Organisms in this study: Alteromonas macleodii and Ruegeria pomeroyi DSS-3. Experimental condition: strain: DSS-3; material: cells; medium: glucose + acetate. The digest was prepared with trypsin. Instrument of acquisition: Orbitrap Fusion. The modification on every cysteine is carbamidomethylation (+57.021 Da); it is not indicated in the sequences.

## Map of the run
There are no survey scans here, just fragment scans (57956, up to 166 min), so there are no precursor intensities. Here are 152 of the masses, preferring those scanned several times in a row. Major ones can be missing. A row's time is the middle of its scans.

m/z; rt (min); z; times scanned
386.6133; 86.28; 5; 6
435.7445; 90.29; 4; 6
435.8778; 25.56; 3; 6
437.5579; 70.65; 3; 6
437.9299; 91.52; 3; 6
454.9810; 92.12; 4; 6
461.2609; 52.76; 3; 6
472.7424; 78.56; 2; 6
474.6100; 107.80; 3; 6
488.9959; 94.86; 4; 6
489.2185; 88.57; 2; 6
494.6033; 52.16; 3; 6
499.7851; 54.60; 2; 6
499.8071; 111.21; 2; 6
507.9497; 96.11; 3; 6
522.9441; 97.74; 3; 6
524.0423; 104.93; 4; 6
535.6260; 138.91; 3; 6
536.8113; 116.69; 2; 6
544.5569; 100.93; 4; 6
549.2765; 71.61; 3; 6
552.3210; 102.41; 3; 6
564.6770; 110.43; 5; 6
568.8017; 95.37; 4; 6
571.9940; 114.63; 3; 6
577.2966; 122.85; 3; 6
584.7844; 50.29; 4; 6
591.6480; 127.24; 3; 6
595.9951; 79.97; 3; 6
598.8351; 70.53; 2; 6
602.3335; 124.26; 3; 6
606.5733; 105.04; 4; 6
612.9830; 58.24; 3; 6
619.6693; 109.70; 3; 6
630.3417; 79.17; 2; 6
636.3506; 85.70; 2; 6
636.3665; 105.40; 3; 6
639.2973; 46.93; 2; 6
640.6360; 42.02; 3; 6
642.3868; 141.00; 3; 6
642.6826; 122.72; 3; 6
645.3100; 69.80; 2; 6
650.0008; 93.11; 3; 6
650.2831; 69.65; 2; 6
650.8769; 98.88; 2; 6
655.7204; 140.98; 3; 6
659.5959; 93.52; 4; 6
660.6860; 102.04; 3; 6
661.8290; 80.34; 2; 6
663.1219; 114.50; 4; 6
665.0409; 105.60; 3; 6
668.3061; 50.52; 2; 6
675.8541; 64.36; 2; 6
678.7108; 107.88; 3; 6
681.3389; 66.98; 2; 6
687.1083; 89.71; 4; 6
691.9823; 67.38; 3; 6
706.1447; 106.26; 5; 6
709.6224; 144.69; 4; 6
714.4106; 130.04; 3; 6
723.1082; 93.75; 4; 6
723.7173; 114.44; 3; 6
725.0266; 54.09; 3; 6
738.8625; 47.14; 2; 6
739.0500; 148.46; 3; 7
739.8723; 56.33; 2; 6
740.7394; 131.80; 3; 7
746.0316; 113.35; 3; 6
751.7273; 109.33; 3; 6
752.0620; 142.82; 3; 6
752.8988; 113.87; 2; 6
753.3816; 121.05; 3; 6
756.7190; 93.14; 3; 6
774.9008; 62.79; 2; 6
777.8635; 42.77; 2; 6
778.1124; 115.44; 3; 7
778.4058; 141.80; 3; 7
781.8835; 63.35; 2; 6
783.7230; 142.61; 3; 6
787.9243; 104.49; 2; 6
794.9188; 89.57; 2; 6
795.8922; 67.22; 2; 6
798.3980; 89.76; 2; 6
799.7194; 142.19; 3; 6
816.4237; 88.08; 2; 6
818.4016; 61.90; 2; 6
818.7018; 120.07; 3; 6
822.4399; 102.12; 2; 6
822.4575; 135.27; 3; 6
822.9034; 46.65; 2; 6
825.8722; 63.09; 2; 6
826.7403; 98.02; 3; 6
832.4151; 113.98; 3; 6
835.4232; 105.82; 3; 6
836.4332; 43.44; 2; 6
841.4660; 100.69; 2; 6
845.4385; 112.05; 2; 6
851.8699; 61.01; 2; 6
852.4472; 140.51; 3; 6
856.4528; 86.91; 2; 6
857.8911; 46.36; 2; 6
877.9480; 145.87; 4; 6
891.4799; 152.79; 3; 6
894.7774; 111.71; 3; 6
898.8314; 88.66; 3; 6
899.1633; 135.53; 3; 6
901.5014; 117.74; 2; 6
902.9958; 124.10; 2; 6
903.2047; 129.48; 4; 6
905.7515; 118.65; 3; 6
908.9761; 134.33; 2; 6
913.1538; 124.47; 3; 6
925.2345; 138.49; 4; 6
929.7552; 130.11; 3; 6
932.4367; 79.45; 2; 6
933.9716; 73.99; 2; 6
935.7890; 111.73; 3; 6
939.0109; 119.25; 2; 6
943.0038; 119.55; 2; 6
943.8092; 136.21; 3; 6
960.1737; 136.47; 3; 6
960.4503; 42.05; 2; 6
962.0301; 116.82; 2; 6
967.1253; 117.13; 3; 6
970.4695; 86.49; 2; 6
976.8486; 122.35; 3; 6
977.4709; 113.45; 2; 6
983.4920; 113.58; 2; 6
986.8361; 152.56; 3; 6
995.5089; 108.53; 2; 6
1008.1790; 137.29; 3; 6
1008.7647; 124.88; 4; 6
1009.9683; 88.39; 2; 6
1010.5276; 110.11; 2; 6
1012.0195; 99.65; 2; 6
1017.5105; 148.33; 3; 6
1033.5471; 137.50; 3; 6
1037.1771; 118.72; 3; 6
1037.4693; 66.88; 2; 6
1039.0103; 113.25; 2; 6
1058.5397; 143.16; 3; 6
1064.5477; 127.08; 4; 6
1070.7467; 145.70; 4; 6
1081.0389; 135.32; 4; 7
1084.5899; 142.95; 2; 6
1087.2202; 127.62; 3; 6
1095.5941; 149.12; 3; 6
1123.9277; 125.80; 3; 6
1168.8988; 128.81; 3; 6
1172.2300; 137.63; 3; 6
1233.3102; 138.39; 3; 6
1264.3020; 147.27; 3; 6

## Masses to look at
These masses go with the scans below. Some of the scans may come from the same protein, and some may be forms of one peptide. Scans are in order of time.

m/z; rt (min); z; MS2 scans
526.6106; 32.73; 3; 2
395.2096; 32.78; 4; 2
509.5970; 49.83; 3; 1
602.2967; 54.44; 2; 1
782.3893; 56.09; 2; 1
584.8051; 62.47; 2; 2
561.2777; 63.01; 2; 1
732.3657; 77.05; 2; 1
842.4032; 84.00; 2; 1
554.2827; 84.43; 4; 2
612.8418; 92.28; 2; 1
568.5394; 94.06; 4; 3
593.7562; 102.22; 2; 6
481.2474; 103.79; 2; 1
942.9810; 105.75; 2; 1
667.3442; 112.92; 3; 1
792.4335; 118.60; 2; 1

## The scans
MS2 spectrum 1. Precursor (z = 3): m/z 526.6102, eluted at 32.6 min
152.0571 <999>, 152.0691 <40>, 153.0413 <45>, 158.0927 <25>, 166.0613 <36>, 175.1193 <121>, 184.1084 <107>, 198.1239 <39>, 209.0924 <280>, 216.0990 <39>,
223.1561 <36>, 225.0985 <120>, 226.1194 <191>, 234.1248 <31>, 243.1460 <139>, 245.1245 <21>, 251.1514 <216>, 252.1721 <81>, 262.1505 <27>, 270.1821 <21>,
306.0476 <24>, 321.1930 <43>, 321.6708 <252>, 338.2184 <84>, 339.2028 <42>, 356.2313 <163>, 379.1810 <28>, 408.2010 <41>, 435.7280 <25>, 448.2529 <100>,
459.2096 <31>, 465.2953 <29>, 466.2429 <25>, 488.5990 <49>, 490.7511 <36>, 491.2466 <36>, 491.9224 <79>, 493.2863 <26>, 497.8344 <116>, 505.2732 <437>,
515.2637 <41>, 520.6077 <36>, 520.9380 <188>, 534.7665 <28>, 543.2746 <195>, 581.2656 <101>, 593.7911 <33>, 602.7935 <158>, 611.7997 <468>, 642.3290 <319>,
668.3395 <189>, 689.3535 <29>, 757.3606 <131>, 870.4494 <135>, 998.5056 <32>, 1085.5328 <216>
Fragment ions:
y1-17: 158.0927
y1: 175.1193
internal SQ: 216.0990
internal LH-28: 223.1561
internal HS: 225.0985
b2-17: 226.1194
b2: 243.1460
y2-17: 245.1245
internal LH: 251.1514
y2: 262.1505
y6(2+): 321.6708
b3-18: 338.2184
b3-17: 339.2028
b3: 356.2313
y7(2+): 379.1810
y11(3+): 408.2010
y8(2+): 435.7280
y4: 448.2529
a4: 465.2953
internal LHSQ: 466.2429
y13(3+): 488.5990
y9-18(2+): 490.7511
y9-17(2+): 491.2466
b4: 493.2863
y5: 505.2732
parent-18(3+): 520.6077
parent-17(3+): 520.9380
y10-17(2+): 534.7665
y10(2+): 543.2746
y11-18(2+): 602.7935
y11(2+): 611.7997
y6: 642.3290
y12(2+): 668.3395
y7: 757.3606
y8: 870.4494
y9: 998.5056
y10: 1085.5328
Assignment: NKLHSQLDHGSVSR
Confidence in the match: high

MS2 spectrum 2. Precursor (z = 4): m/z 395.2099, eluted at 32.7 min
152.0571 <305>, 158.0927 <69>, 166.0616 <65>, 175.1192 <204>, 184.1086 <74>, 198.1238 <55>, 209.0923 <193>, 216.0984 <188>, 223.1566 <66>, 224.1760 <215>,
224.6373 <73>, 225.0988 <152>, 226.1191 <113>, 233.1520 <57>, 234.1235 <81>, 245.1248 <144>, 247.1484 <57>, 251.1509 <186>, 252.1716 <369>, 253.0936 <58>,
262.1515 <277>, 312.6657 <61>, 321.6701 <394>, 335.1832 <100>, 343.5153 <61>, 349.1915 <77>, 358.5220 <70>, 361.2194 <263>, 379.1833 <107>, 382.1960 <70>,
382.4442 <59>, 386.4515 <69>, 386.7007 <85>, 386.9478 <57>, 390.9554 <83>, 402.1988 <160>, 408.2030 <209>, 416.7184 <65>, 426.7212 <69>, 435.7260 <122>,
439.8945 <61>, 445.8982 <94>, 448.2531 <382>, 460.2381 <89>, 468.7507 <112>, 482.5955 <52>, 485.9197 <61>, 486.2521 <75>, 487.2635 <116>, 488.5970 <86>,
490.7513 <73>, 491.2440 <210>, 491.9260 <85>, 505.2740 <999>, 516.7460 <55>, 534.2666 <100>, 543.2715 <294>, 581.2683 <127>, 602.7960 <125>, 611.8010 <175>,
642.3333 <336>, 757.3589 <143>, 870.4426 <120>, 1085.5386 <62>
The same neutral mass as scan 1, at another charge and at about the same time. Shared peaks include scan 1's y7(2+), y8, y8(2+), y10, y10(2+), y11(2+), y11(3+) and y13(3+).
Fragment ions:
y1-17: 158.0927
y1: 175.1192
internal SQ: 216.0984
internal LH-28: 223.1566
internal HS: 225.0988
b2-17: 226.1191
y2-17: 245.1248
b4(2+): 247.1484
internal LH: 251.1509
internal DH: 253.0936
y2: 262.1515
y6-18(2+): 312.6657
y6(2+): 321.6701
b9(3+): 358.5220
y3: 361.2194
y7(2+): 379.1833
parent-17(4+): 390.9554
y11(3+): 408.2030
y8-18(2+): 426.7212
y8(2+): 435.7260
y12(3+): 445.8982
y4: 448.2531
b8-17(2+): 460.2381
b8(2+): 468.7507
y5-18: 487.2635
y13(3+): 488.5970
y9-18(2+): 490.7513
y9-17(2+): 491.2440
y5: 505.2740
y10-18(2+): 534.2666
y10(2+): 543.2715
y11-18(2+): 602.7960
y11(2+): 611.8010
y6: 642.3333
y7: 757.3589
y8: 870.4426
y10: 1085.5386
Assignment: NKLHSQLDHGSVSR
Confidence in the match: high

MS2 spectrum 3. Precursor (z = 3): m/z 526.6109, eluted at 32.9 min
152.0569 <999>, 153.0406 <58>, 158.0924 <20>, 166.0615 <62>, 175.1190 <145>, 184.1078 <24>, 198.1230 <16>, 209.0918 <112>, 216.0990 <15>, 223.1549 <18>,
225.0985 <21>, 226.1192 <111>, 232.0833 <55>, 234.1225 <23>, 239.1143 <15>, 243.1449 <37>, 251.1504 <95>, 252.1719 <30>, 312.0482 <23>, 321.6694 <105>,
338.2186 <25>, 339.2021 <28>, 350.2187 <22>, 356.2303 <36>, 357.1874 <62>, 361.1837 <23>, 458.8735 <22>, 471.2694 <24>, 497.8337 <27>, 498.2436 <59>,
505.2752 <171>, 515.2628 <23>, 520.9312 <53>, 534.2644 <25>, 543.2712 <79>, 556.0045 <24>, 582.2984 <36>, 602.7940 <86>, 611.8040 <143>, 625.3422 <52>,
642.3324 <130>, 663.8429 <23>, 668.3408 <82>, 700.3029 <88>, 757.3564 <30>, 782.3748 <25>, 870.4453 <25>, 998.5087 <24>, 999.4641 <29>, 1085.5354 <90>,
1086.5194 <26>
Same neutral mass as scan 2, in a different charge state and at about the same time. The peaks in common include that scan's y5, y6, y6(2+), y7, y8, y10, y10(2+) and y11(2+).
Fragment ions:
y1-17: 158.0924
y1: 175.1190
internal SQ: 216.0990
internal LH-28: 223.1549
internal HS: 225.0985
b2-17: 226.1192
b2: 243.1449
internal LH: 251.1504
y6(2+): 321.6694
b3-18: 338.2186
b3-17: 339.2021
b3: 356.2303
y5: 505.2752
parent-17(3+): 520.9312
y10-18(2+): 534.2644
y10(2+): 543.2712
y11-18(2+): 602.7940
y11(2+): 611.8040
y6: 642.3324
y12(2+): 668.3408
y7: 757.3564
y8: 870.4453
y9: 998.5087
y10: 1085.5354
Assignment: NKLHSQLDHGSVSR
Confidence in the match: high
Apparently also in the isolation window: REAPQAEVSDHGER [z=3] - b3 357.1874, y3 361.1837, y4 498.2436, b5 582.2984, y6 700.3029, b7 782.3748

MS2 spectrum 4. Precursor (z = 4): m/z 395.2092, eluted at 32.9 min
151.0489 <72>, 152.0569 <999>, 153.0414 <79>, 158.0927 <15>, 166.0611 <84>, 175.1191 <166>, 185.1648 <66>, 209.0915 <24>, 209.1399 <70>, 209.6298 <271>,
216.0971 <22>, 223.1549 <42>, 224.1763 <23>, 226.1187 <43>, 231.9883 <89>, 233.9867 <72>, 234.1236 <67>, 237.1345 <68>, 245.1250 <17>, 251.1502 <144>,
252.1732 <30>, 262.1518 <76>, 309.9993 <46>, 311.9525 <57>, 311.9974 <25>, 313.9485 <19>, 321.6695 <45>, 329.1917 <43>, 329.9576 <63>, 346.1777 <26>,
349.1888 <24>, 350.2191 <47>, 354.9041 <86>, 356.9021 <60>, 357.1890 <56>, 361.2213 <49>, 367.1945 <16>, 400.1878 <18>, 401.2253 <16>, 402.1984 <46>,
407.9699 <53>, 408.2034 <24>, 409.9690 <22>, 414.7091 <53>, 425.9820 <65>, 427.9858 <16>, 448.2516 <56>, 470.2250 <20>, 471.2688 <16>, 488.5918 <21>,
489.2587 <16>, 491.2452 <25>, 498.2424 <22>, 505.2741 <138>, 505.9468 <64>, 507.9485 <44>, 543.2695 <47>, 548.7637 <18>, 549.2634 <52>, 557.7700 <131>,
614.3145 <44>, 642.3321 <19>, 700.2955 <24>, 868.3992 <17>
Same neutral mass as scan 1, at another charge and at about the same time. Shared peaks include that scan's y2, y4, y5, y6, y6(2+), y10(2+), y11(3+) and y13(3+).
Fragment ions:
y1-17: 158.0927
y1: 175.1191
b2-17: 226.1187
y2-17: 245.1250
y2: 262.1518
y6(2+): 321.6695
b6-17(2+): 346.1777
y3: 361.2213
y11(3+): 408.2034
y4: 448.2516
y13(3+): 488.5918
y9-17(2+): 491.2452
y5: 505.2741
y10(2+): 543.2695
y6: 642.3321
Assignment: NKLHSQLDHGSVSR
Confidence in the match: high

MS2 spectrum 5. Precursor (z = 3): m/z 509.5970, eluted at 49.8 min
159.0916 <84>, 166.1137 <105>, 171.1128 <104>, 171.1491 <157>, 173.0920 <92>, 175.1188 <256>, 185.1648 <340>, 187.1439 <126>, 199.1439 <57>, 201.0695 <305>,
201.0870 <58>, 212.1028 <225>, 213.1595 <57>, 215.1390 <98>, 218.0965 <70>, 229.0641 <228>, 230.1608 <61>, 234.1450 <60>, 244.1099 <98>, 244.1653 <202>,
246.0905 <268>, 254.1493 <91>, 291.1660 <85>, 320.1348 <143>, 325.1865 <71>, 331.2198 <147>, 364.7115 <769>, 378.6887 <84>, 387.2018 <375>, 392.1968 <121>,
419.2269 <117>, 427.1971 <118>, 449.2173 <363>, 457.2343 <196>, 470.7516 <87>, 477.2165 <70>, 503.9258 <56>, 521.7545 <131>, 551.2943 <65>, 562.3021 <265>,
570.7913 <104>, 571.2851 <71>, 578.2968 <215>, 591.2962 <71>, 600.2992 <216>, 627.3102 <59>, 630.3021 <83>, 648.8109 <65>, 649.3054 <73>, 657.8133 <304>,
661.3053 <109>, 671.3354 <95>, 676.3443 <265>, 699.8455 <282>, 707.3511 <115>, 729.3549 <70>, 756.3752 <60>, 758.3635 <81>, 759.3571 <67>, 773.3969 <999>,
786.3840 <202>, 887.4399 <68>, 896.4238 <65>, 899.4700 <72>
Fragment ions:
imm(W): 159.0916
y2(2+): 166.1137
y1: 175.1188
b4-18(2+): 234.1450
y2: 331.2198
y10(2+): 457.2343
parent-17(3+): 503.9258
y11(2+): 521.7545
y12(2+): 578.2968
y13(2+): 671.3354
y14(2+): 699.8455
Assignment: KGWLEGGPGAAGDRR
Confidence in the match: high

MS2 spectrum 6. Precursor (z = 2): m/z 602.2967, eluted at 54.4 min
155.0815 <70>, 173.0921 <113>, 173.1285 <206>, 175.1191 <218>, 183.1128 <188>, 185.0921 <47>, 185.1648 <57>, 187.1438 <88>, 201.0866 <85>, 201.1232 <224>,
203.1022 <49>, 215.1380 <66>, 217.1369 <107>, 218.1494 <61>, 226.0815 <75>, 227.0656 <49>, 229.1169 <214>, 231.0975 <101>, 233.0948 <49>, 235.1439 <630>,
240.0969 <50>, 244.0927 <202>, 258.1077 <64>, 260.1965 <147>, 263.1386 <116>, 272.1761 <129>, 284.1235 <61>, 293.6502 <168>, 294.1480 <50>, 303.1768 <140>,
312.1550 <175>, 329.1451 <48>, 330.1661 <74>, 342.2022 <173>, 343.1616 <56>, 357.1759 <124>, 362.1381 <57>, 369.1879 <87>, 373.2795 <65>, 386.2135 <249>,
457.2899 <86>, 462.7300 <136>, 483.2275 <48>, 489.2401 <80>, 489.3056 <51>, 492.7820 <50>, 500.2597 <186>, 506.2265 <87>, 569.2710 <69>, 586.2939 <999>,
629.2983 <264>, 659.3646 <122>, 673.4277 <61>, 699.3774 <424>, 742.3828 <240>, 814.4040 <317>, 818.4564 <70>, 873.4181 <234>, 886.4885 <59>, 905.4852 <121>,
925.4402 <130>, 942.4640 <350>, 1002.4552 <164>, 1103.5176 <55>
Fragment ions:
a2: 173.1285
y1: 175.1191
b2-18: 183.1128
b2: 201.1232
b3-18: 312.1550
b3: 330.1661
internal LEN: 357.1759
internal TEM: 362.1381
y4-17: 369.1879
y4: 386.2135
y5-17: 483.2275
y5: 500.2597
y6: 629.2983
y7: 742.3828
y8: 873.4181
y9: 1002.4552
y10: 1103.5176
Assignment: VTEMLENPGGR isolated at M+1
Confidence in the match: high

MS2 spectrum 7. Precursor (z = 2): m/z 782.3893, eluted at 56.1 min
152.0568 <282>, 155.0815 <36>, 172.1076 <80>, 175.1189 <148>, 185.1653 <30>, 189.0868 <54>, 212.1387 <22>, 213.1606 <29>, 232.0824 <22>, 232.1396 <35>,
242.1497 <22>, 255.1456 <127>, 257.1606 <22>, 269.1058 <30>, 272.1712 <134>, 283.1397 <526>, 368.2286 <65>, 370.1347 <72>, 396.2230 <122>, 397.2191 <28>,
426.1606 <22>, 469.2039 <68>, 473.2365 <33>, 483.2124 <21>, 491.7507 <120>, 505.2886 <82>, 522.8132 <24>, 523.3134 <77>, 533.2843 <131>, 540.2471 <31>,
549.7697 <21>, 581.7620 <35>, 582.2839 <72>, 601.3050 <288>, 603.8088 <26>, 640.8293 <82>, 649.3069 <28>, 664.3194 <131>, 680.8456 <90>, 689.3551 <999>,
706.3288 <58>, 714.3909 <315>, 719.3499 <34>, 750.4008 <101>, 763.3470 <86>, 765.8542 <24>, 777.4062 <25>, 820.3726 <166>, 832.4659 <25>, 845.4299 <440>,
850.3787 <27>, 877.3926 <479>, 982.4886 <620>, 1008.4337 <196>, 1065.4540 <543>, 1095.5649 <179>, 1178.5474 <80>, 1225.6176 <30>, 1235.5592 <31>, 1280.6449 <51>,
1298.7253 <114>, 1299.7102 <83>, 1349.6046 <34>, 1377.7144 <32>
Fragment ions:
internal PG: 155.0815
y1: 175.1189
internal QL: 242.1497
y2-17: 255.1456
internal HM: 269.1058
y2: 272.1712
internal PGQ: 283.1397
internal PGQL: 396.2230
b5: 469.2039
b9-18(2+): 473.2365
y8(2+): 491.7507
internal PGQLH: 533.2843
b6: 582.2839
y5: 601.3050
y10-17(2+): 603.8088
y11(2+): 640.8293
internal PGQLHM: 664.3194
y12-17(2+): 680.8456
y12(2+): 689.3551
y6: 714.3909
b7: 719.3499
y7: 845.4299
b8: 850.3787
y8: 982.4886
y9: 1095.5649
y11: 1280.6449
y12: 1377.7144
Assignment: ADPGQLHMISNQPR
Confidence in the match: high
Apparently also in the isolation window: SEGGGLGMGGGGGGAMTGR [z=2] - y2 232.1396, y7 649.3069, y8 706.3288, y9 763.3470, y10 820.3726, y11 877.3926, y12 1008.4337, y13 1065.4540, y14 1178.5474, y15 1235.5592, y17 1349.6046

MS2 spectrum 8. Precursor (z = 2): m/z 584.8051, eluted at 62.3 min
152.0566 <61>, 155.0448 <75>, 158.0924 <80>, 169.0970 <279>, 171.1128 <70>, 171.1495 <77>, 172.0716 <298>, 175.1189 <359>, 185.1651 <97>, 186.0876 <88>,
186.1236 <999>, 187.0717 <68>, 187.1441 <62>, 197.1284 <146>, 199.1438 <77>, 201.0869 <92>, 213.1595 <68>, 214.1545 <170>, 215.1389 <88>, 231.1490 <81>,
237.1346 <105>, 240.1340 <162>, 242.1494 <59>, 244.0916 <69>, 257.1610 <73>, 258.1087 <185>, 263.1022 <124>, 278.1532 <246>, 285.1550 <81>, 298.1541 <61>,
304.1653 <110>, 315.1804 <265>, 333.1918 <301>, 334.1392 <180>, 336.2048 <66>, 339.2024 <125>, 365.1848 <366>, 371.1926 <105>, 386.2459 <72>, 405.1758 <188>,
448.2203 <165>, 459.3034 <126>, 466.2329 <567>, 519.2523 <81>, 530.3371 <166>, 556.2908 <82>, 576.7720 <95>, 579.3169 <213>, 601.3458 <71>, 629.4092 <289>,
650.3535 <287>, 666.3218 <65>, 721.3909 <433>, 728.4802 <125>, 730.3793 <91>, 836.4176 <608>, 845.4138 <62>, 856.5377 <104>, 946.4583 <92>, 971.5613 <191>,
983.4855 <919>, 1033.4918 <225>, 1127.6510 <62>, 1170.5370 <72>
Fragment ions:
b2-17: 169.0970
b2: 186.1236
internal DA: 187.0717
internal IT-28: 187.1441
internal IT-18: 197.1284
internal IT: 215.1389
internal DAA: 258.1087
internal FD: 263.1022
y2: 278.1532
b3-18: 315.1804
b3: 333.1918
internal FDA: 334.1392
y3: 365.1848
internal DAAI: 371.1926
internal FDAA: 405.1758
b4: 448.2203
y4: 466.2329
b5: 519.2523
y10(2+): 556.2908
y5: 579.3169
y6: 650.3535
y7: 721.3909
y8: 836.4176
y9: 983.4855
Assignment: GKFDAAITSMK
Confidence in the match: high

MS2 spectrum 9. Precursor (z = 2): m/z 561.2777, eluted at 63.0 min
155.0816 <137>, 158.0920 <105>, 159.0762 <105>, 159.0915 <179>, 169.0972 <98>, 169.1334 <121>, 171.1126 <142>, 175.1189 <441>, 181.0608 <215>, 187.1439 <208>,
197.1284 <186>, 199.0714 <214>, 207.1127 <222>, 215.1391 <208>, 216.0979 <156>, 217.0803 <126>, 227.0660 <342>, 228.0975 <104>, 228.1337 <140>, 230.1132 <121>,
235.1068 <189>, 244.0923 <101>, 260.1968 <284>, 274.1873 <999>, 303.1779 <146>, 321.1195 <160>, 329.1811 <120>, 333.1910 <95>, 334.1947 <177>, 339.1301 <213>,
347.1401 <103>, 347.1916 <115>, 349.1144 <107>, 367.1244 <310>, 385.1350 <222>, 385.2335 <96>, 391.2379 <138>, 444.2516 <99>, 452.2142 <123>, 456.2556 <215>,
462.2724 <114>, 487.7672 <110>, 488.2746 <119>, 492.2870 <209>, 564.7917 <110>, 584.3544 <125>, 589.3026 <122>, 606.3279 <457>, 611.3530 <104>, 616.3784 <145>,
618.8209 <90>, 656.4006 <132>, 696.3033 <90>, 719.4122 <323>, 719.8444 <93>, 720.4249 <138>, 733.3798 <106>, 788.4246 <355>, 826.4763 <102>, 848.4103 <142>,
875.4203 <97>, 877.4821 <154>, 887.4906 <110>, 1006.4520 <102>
Fragment ions:
a2: 217.0803
b2-18: 227.0660
y2: 260.1968
internal TLN: 329.1811
internal NTM: 347.1401
b4-18: 385.1350
y3: 391.2379
y4: 492.2870
y5-17: 589.3026
y5: 606.3279
y6: 719.4122
y8: 877.4821
Assignment: EDGTLNTMIK
Confidence in the match: high
Apparently also in the isolation window: RIADKLGAEAPVIAEK [z=3] - y3 347.1916, b4 456.2556, b5 584.3544, y6 656.4006

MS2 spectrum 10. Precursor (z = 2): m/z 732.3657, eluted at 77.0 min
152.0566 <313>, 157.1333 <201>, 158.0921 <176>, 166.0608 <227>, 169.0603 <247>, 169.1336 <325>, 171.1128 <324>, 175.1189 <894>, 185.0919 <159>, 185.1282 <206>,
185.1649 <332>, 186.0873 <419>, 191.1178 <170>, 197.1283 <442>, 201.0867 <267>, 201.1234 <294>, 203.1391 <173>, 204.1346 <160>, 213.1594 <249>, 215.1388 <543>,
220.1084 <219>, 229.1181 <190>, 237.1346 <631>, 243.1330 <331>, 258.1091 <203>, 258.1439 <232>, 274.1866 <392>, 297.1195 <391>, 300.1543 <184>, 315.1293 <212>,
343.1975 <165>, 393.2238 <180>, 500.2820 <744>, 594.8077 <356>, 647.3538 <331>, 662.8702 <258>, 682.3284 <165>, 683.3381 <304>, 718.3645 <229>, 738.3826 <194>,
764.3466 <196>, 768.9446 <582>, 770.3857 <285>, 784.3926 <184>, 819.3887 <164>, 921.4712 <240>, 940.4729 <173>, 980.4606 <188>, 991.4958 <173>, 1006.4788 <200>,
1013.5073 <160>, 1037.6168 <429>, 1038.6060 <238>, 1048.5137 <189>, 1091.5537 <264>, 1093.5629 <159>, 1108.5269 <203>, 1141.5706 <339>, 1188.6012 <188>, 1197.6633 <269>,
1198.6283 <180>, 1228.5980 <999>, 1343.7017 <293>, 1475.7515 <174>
Fragment ions:
y1-17: 158.0921
y1: 175.1189
a2: 215.1388
b2: 243.1330
y5: 682.3284
y6: 819.3887
y9: 1108.5269
Assignment: ELLTSTHWGTYR
Confidence in the match: fairly high

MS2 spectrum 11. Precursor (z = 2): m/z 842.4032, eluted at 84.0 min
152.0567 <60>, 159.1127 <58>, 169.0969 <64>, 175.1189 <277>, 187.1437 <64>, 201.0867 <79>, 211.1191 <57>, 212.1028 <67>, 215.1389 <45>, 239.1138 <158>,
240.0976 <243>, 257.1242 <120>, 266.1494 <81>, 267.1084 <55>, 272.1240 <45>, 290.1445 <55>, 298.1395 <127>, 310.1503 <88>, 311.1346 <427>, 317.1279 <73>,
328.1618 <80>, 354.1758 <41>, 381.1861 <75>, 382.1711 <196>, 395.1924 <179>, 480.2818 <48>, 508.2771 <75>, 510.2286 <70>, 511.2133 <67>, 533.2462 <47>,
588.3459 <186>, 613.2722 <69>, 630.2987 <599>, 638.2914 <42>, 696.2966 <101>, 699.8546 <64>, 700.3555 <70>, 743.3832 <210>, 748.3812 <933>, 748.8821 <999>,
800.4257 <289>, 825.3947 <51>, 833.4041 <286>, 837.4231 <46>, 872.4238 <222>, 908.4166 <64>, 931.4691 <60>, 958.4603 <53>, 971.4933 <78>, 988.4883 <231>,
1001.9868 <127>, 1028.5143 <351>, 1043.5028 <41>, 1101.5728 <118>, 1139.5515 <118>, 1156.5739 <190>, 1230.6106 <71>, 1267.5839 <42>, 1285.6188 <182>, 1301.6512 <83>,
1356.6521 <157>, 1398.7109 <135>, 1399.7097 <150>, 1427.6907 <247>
Fragment ions:
y1: 175.1189
internal AE: 201.0867
b2-18: 239.1138
b2-17: 240.0976
b2: 257.1242
internal AAE: 272.1240
y2: 290.1445
b3-18: 310.1503
b3-17: 311.1346
b3: 328.1618
b4-18: 381.1861
b4-17: 382.1711
b5-18: 510.2286
b5-17: 511.2133
y4: 533.2462
y5-17: 613.2722
y5: 630.2987
b6-18: 638.2914
b7-17: 696.2966
y6: 743.3832
parent-18(2+): 833.4041
y7: 872.4238
y8: 971.4933
y9: 1028.5143
y10-17: 1139.5515
y10: 1156.5739
y11: 1285.6188
y12: 1356.6521
y13: 1427.6907
Assignment: QQAAEQGVELPGWDR
Confidence in the match: fairly high
Apparently also in the isolation window: SVPPAELGMPDQALTR [z=2] - y5 588.3459, y7 800.4257, y8 931.4691, y9 988.4883, y10 1101.5728, y11 1230.6106, y12 1301.6512, y13 1398.7109

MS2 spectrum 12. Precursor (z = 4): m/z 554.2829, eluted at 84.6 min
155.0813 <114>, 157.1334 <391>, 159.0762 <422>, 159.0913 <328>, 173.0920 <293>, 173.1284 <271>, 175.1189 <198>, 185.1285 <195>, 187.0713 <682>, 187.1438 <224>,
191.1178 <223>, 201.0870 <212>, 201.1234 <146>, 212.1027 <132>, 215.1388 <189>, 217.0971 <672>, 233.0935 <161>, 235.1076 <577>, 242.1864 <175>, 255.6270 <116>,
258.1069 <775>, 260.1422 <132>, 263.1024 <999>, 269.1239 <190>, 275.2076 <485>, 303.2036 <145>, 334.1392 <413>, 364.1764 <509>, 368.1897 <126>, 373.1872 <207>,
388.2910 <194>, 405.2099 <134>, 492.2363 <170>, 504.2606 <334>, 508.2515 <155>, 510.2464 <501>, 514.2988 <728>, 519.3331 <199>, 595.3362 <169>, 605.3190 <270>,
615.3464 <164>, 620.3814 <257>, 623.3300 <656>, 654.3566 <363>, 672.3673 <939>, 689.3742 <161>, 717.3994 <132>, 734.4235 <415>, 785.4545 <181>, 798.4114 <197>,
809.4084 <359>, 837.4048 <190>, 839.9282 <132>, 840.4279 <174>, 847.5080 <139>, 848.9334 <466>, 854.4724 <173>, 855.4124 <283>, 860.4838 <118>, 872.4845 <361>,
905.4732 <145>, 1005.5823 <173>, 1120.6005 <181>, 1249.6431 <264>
Fragment ions:
a2: 235.1076
internal DAA: 258.1069
b2: 263.1024
y2: 275.2076
b3: 334.1392
y3: 388.2910
y4: 519.3331
y5: 620.3814
y12(2+): 689.3742
y6-17: 717.3994
y6: 734.4235
y14(2+): 798.4114
y15-18(2+): 839.9282
y15-17(2+): 840.4279
y7: 847.5080
y15(2+): 848.9334
y16(2+): 905.4732
y9: 1005.5823
y10: 1120.6005
y11: 1249.6431
Assignment: FDAAITSMKEDGTLNTMIKK
Confidence in the match: high

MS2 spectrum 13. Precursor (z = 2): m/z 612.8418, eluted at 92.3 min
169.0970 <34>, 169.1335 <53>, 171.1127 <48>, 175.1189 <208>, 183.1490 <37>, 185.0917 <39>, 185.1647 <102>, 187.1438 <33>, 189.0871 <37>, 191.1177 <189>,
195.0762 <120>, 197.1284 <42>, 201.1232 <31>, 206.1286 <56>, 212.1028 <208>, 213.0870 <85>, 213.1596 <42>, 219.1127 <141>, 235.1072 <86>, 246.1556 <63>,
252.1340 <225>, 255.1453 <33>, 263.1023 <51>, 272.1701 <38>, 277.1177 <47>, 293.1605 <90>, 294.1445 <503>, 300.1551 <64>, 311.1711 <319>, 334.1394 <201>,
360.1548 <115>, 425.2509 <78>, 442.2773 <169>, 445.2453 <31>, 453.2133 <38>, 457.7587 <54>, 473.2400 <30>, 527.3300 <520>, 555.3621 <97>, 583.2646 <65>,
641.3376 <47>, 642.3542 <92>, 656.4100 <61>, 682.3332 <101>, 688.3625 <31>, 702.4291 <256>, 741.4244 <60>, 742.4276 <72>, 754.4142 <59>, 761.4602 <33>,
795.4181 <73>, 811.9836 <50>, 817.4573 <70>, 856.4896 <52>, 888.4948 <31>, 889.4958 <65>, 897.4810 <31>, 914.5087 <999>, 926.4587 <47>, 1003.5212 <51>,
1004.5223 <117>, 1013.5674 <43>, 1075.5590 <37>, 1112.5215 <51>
Fragment ions:
internal PV-28: 169.1335
internal VA: 171.1127
y1: 175.1189
internal PD-28: 185.0917
b2-17: 195.0762
internal PV: 197.1284
b2: 212.1028
internal PD: 213.0870
internal DF-28: 235.1072
y2: 246.1556
internal DF: 263.1023
b3-18: 293.1605
b3-17: 294.1445
b3: 311.1711
internal PDF: 360.1548
y4-17: 425.2509
y4: 442.2773
y8(2+): 457.7587
internal PDFI: 473.2400
y5: 555.3621
y6: 702.4291
y7: 817.4573
y8-17: 897.4810
y8: 914.5087
Assignment: NPVPDFIPVAR
Confidence in the match: high

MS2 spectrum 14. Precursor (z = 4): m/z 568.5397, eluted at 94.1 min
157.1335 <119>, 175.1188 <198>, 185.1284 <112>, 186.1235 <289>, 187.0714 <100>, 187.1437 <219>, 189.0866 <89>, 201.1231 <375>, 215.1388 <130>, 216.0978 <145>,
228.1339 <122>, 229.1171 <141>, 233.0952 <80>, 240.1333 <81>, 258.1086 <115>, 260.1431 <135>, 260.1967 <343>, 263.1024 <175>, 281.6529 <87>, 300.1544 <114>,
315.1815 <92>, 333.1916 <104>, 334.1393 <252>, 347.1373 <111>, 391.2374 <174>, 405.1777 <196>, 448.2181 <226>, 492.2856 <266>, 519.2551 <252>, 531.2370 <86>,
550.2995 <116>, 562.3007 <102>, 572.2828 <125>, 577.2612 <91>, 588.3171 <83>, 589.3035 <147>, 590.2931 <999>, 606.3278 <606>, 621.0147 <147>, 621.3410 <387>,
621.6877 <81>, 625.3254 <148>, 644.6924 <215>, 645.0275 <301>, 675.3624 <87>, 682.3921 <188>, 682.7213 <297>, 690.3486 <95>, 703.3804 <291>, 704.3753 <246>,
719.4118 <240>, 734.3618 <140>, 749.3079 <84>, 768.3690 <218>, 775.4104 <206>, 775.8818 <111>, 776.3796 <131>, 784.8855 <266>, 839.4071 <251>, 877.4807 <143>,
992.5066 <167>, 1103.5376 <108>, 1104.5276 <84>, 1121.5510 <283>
Against scan 8, the neutral mass is about 1102.53 Da heavier. The peaks in common include scan 8's b2, b3, b4 and b5.
Fragment ions:
internal AI-28: 157.1335
internal AI: 185.1284
b2: 186.1235
internal DA: 187.0714
internal IT-28: 187.1437
internal TS: 189.0866
internal IT: 215.1388
b4-17(2+): 216.0978
internal LN: 228.1339
internal TM: 233.0952
internal DAA: 258.1086
internal MK: 260.1431
y2: 260.1967
internal FD: 263.1024
b3-18: 315.1815
b3: 333.1916
internal FDA: 334.1393
internal NTM: 347.1373
y3: 391.2374
internal FDAA: 405.1777
b4: 448.2181
y4: 492.2856
b5: 519.2551
a6: 562.3007
b6-18: 572.2828
y5-18: 588.3171
y5-17: 589.3035
b6: 590.2931
y5: 606.3278
y11(2+): 625.3254
b7: 703.3804
y6: 719.4118
y13(2+): 734.3618
y14-18(2+): 775.8818
y14-17(2+): 776.3796
y14(2+): 784.8855
y8: 877.4807
y9: 992.5066
y10-18: 1103.5376
y10-17: 1104.5276
y10: 1121.5510
Assignment: GKFDAAITSMKEDGTLNTMIK
Confidence in the match: high

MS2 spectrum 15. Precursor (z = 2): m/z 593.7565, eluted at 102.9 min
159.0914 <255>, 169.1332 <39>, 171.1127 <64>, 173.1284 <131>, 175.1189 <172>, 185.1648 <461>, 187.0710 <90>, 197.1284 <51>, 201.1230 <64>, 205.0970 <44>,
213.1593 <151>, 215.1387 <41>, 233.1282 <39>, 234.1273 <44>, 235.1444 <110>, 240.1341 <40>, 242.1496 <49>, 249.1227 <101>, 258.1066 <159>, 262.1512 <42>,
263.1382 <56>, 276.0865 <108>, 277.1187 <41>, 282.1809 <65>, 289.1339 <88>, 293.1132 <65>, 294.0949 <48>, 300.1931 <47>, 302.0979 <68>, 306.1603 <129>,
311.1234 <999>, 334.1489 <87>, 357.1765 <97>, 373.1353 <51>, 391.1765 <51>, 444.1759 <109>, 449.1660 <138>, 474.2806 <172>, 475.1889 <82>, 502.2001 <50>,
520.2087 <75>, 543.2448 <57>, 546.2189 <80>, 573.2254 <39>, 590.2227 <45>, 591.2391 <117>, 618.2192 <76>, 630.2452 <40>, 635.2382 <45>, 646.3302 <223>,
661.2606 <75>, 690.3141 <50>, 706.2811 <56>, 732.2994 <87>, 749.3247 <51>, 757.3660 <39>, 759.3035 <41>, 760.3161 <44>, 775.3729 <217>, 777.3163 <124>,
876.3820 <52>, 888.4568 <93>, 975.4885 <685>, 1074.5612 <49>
Fragment ions:
imm(W): 159.0914
internal AAV: 242.1496
internal DAA: 258.1066
y2-18: 293.1132
internal GED: 302.0979
a2: 306.1603
y2: 311.1234
b2: 334.1489
internal DAAV: 357.1765
internal GEDA: 373.1353
b3: 391.1765
internal FGED: 449.1660
b4-18: 502.2001
b4: 520.2087
b5: 635.2382
b6: 706.2811
a7: 749.3247
b7-18: 759.3035
b7: 777.3163
b8: 876.3820
Assignment: WFGEDAAVYE
Confidence in the match: high

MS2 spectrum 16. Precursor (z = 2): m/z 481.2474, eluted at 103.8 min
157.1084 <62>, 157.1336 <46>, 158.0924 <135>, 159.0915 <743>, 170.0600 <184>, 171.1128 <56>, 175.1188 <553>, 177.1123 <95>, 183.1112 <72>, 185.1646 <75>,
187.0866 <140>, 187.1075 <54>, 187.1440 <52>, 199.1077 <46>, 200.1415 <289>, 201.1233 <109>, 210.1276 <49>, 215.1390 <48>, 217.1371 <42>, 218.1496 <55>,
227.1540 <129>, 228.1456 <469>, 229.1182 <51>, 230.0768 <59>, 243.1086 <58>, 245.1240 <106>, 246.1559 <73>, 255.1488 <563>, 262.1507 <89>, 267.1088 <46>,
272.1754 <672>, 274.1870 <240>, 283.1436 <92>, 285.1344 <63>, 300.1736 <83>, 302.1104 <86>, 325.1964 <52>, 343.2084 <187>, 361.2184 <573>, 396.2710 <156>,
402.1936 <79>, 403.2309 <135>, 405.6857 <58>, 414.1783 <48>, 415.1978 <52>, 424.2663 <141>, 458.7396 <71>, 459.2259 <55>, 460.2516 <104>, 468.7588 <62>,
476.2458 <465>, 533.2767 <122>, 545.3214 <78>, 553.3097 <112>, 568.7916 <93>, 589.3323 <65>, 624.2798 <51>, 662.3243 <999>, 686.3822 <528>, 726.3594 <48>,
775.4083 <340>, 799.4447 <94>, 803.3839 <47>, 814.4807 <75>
Fragment ions:
y1-18: 157.1084
y1-17: 158.0924
imm(W): 159.0915
y1: 175.1188
internal VS: 187.1075
y2-17: 245.1240
y2: 262.1507
a2: 272.1754
b2: 300.1736
internal WD: 302.1104
y3-18: 343.2084
y3: 361.2184
internal LWD: 415.1978
y4: 476.2458
y5: 662.3243
y6: 775.4083
Assignment: WLWDVSR
Confidence in the match: high
Apparently also in the isolation window: RAPVEVFHEALDNIKPSVEVR [z=5] - b2 228.1456, y2 274.1870, b3 325.1964, y3 403.2309, b4 424.2663, b5 553.3097, y5 589.3323, y6 686.3822, b7 799.4447, y7 814.4807

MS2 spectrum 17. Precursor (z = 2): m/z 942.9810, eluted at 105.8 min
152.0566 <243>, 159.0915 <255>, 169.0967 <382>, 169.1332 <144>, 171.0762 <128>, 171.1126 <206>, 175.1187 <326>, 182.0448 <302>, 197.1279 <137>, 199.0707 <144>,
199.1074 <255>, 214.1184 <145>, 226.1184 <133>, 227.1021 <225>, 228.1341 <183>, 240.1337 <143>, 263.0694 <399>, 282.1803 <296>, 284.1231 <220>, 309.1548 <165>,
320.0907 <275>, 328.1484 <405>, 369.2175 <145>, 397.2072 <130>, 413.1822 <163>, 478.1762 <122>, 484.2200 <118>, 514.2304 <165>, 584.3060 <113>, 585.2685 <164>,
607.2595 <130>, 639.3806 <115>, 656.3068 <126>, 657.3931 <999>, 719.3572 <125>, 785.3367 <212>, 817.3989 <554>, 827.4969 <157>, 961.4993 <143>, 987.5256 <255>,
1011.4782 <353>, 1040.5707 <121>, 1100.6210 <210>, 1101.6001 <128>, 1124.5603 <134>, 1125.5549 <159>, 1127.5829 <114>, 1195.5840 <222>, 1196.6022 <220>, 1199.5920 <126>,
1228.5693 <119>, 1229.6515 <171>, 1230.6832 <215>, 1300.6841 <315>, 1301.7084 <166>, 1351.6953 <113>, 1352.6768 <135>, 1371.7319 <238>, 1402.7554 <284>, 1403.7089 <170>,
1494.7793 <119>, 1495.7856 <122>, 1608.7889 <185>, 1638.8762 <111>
Fragment ions:
imm(W): 159.0915
a2: 171.1126
b2: 199.1074
internal PAG: 226.1184
internal IPA: 282.1803
b3: 328.1484
internal PEW: 413.1822
internal PEWA: 484.2200
b4: 514.2304
b5: 585.2685
y7-18: 639.3806
b6: 656.3068
y7: 657.3931
b7: 785.3367
y9: 827.4969
y10: 987.5256
y11: 1100.6210
b11: 1228.5693
y12: 1229.6515
y13: 1300.6841
y14: 1371.7319
Assignment: TPEWAAEICGIPAGTIAK
Confidence in the match: high

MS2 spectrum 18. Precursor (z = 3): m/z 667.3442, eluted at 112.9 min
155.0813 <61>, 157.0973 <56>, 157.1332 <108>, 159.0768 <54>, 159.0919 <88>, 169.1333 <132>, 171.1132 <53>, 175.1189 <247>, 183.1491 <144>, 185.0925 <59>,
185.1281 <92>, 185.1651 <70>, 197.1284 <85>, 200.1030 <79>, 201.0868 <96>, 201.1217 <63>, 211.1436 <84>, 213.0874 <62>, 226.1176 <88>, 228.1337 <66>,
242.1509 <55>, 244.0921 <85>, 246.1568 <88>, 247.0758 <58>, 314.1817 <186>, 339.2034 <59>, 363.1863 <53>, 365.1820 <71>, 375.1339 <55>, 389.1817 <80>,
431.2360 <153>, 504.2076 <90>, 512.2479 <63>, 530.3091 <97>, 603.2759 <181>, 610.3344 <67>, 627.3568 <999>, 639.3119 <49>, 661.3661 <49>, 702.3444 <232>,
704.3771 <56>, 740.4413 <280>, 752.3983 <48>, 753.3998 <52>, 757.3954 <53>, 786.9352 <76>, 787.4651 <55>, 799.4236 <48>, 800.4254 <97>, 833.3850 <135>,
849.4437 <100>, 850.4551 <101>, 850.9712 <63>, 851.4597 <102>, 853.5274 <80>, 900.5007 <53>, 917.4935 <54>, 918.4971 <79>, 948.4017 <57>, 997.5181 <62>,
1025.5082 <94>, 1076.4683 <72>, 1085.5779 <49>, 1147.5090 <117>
Fragment ions:
internal VG: 157.0973
internal AI-28: 157.1332
internal PV-28: 169.1333
y1: 175.1189
internal LP-28: 183.1491
a2: 185.0925
internal AI: 185.1281
internal PV: 197.1284
internal QA: 200.1030
internal LP: 211.1436
b2: 213.0874
internal QV: 228.1337
internal DQ: 244.0921
y2: 246.1568
internal MD: 247.0758
y6(2+): 314.1817
internal MDQ: 375.1339
internal PYQ: 389.1817
y4: 431.2360
b4: 504.2076
y5: 530.3091
b5: 603.2759
y6-17: 610.3344
y6: 627.3568
b6: 702.3444
y7: 740.4413
b7: 833.3850
y8: 853.5274
b9: 1076.4683
b10: 1147.5090
Assignment: DPYQVVMDQAILPVGQAR
Confidence in the match: high

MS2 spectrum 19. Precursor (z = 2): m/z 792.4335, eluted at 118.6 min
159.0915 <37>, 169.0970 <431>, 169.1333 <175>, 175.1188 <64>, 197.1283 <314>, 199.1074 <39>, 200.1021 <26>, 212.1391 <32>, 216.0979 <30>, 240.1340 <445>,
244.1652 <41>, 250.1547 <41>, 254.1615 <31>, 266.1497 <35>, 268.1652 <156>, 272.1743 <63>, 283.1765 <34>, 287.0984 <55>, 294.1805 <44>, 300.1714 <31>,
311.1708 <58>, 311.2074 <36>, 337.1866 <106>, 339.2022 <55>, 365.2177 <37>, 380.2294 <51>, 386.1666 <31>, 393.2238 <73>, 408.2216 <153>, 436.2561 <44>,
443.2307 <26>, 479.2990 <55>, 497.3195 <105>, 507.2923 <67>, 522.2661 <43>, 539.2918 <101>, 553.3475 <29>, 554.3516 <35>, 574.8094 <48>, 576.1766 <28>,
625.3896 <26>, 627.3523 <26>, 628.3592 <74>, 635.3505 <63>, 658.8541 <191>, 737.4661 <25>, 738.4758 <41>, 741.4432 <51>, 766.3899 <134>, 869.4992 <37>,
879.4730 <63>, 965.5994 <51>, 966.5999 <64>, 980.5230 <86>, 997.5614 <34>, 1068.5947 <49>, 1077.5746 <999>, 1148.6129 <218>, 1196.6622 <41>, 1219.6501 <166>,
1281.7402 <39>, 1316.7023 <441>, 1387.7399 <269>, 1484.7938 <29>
Fragment ions:
internal PA: 169.0970
a2: 169.1333
y1: 175.1188
b2: 197.1283
internal PT: 199.1074
internal APA: 240.1340
b3-18: 250.1547
internal PAP: 266.1497
b3: 268.1652
internal APAA: 311.1708
internal PAPA: 337.1866
b4: 365.2177
y3: 393.2238
internal PAPAA: 408.2216
b5: 436.2561
internal PTIM: 443.2307
a6: 479.2990
b6: 507.2923
y4: 522.2661
y9(2+): 539.2918
y10(2+): 574.8094
y5: 635.3505
y12(2+): 658.8541
y6: 766.3899
y7: 879.4730
y8: 980.5230
y9: 1077.5746
y10: 1148.6129
y11: 1219.6501
y12: 1316.7023
y13: 1387.7399
y14: 1484.7938
Assignment: VPAPAAPTIMLEAFR
Confidence in the match: high

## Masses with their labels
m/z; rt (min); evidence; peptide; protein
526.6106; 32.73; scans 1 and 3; NKLHSQLDHGSVSR; Oxidoreductase, molybdopterin-binding protein (Q5LQU6)
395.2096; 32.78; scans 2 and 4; NKLHSQLDHGSVSR; Oxidoreductase, molybdopterin-binding protein (Q5LQU6)
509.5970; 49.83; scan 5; KGWLEGGPGAAGDRR; Oxidoreductase, molybdopterin-binding protein (Q5LQU6)
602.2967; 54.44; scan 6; VTEMLENPGGR isolated at M+1; Oxidoreductase, molybdopterin-binding protein (Q5LQU6)
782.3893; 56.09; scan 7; ADPGQLHMISNQPR; Oxidoreductase, molybdopterin-binding protein (Q5LQU6)
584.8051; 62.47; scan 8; GKFDAAITSMK; His/Glu/Gln/Arg/opine family ABC transporter, periplasmic His/Glu/Gln/Arg/opine family-binding protein (Q5LTV6)
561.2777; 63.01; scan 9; EDGTLNTMIK; His/Glu/Gln/Arg/opine family ABC transporter, periplasmic His/Glu/Gln/Arg/opine family-binding protein (Q5LTV6)
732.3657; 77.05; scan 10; ELLTSTHWGTYR; Oxidoreductase, molybdopterin-binding protein (Q5LQU6)
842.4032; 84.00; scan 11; QQAAEQGVELPGWDR; Oxidoreductase, molybdopterin-binding protein (Q5LQU6)
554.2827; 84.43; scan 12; FDAAITSMKEDGTLNTMIKK; His/Glu/Gln/Arg/opine family ABC transporter, periplasmic His/Glu/Gln/Arg/opine family-binding protein (Q5LTV6)
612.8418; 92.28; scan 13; NPVPDFIPVAR; Oxidoreductase, molybdopterin-binding protein (Q5LQU6)
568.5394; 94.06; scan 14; GKFDAAITSMKEDGTLNTMIK; His/Glu/Gln/Arg/opine family ABC transporter, periplasmic His/Glu/Gln/Arg/opine family-binding protein (Q5LTV6)
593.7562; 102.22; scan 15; WFGEDAAVYE; His/Glu/Gln/Arg/opine family ABC transporter, periplasmic His/Glu/Gln/Arg/opine family-binding protein (Q5LTV6)
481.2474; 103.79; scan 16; WLWDVSR; Oxidoreductase, molybdopterin-binding protein (Q5LQU6)
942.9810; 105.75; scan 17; TPEWAAEICGIPAGTIAK; Oxidoreductase, molybdopterin-binding protein (Q5LQU6)
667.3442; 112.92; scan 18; DPYQVVMDQAILPVGQAR; Oxidoreductase, molybdopterin-binding protein (Q5LQU6)
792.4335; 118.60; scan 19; VPAPAAPTIMLEAFR; Oxidoreductase, molybdopterin-binding protein (Q5LQU6)

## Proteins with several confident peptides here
- Scans 1, 2, 3, 4, 5, 6, 7, 10, 11, 13, 16, 17, 18 and 19: 11 peptides of Oxidoreductase, molybdopterin-binding protein (SPO2389, Q5LQU6). These scans cover residues 17-28, 72-86, 301-318, 393-414, 492-509, 540-561, 570-584 and 630-657 of its 760 residues.
- Scans 8, 9, 12, 14 and 15: 5 peptides of His/Glu/Gln/Arg/opine family ABC transporter, periplasmic His/Glu/Gln/Arg/opine family-binding protein (SPO1306, Q5LTV6). These scans cover residues 239-270 of its 270 residues.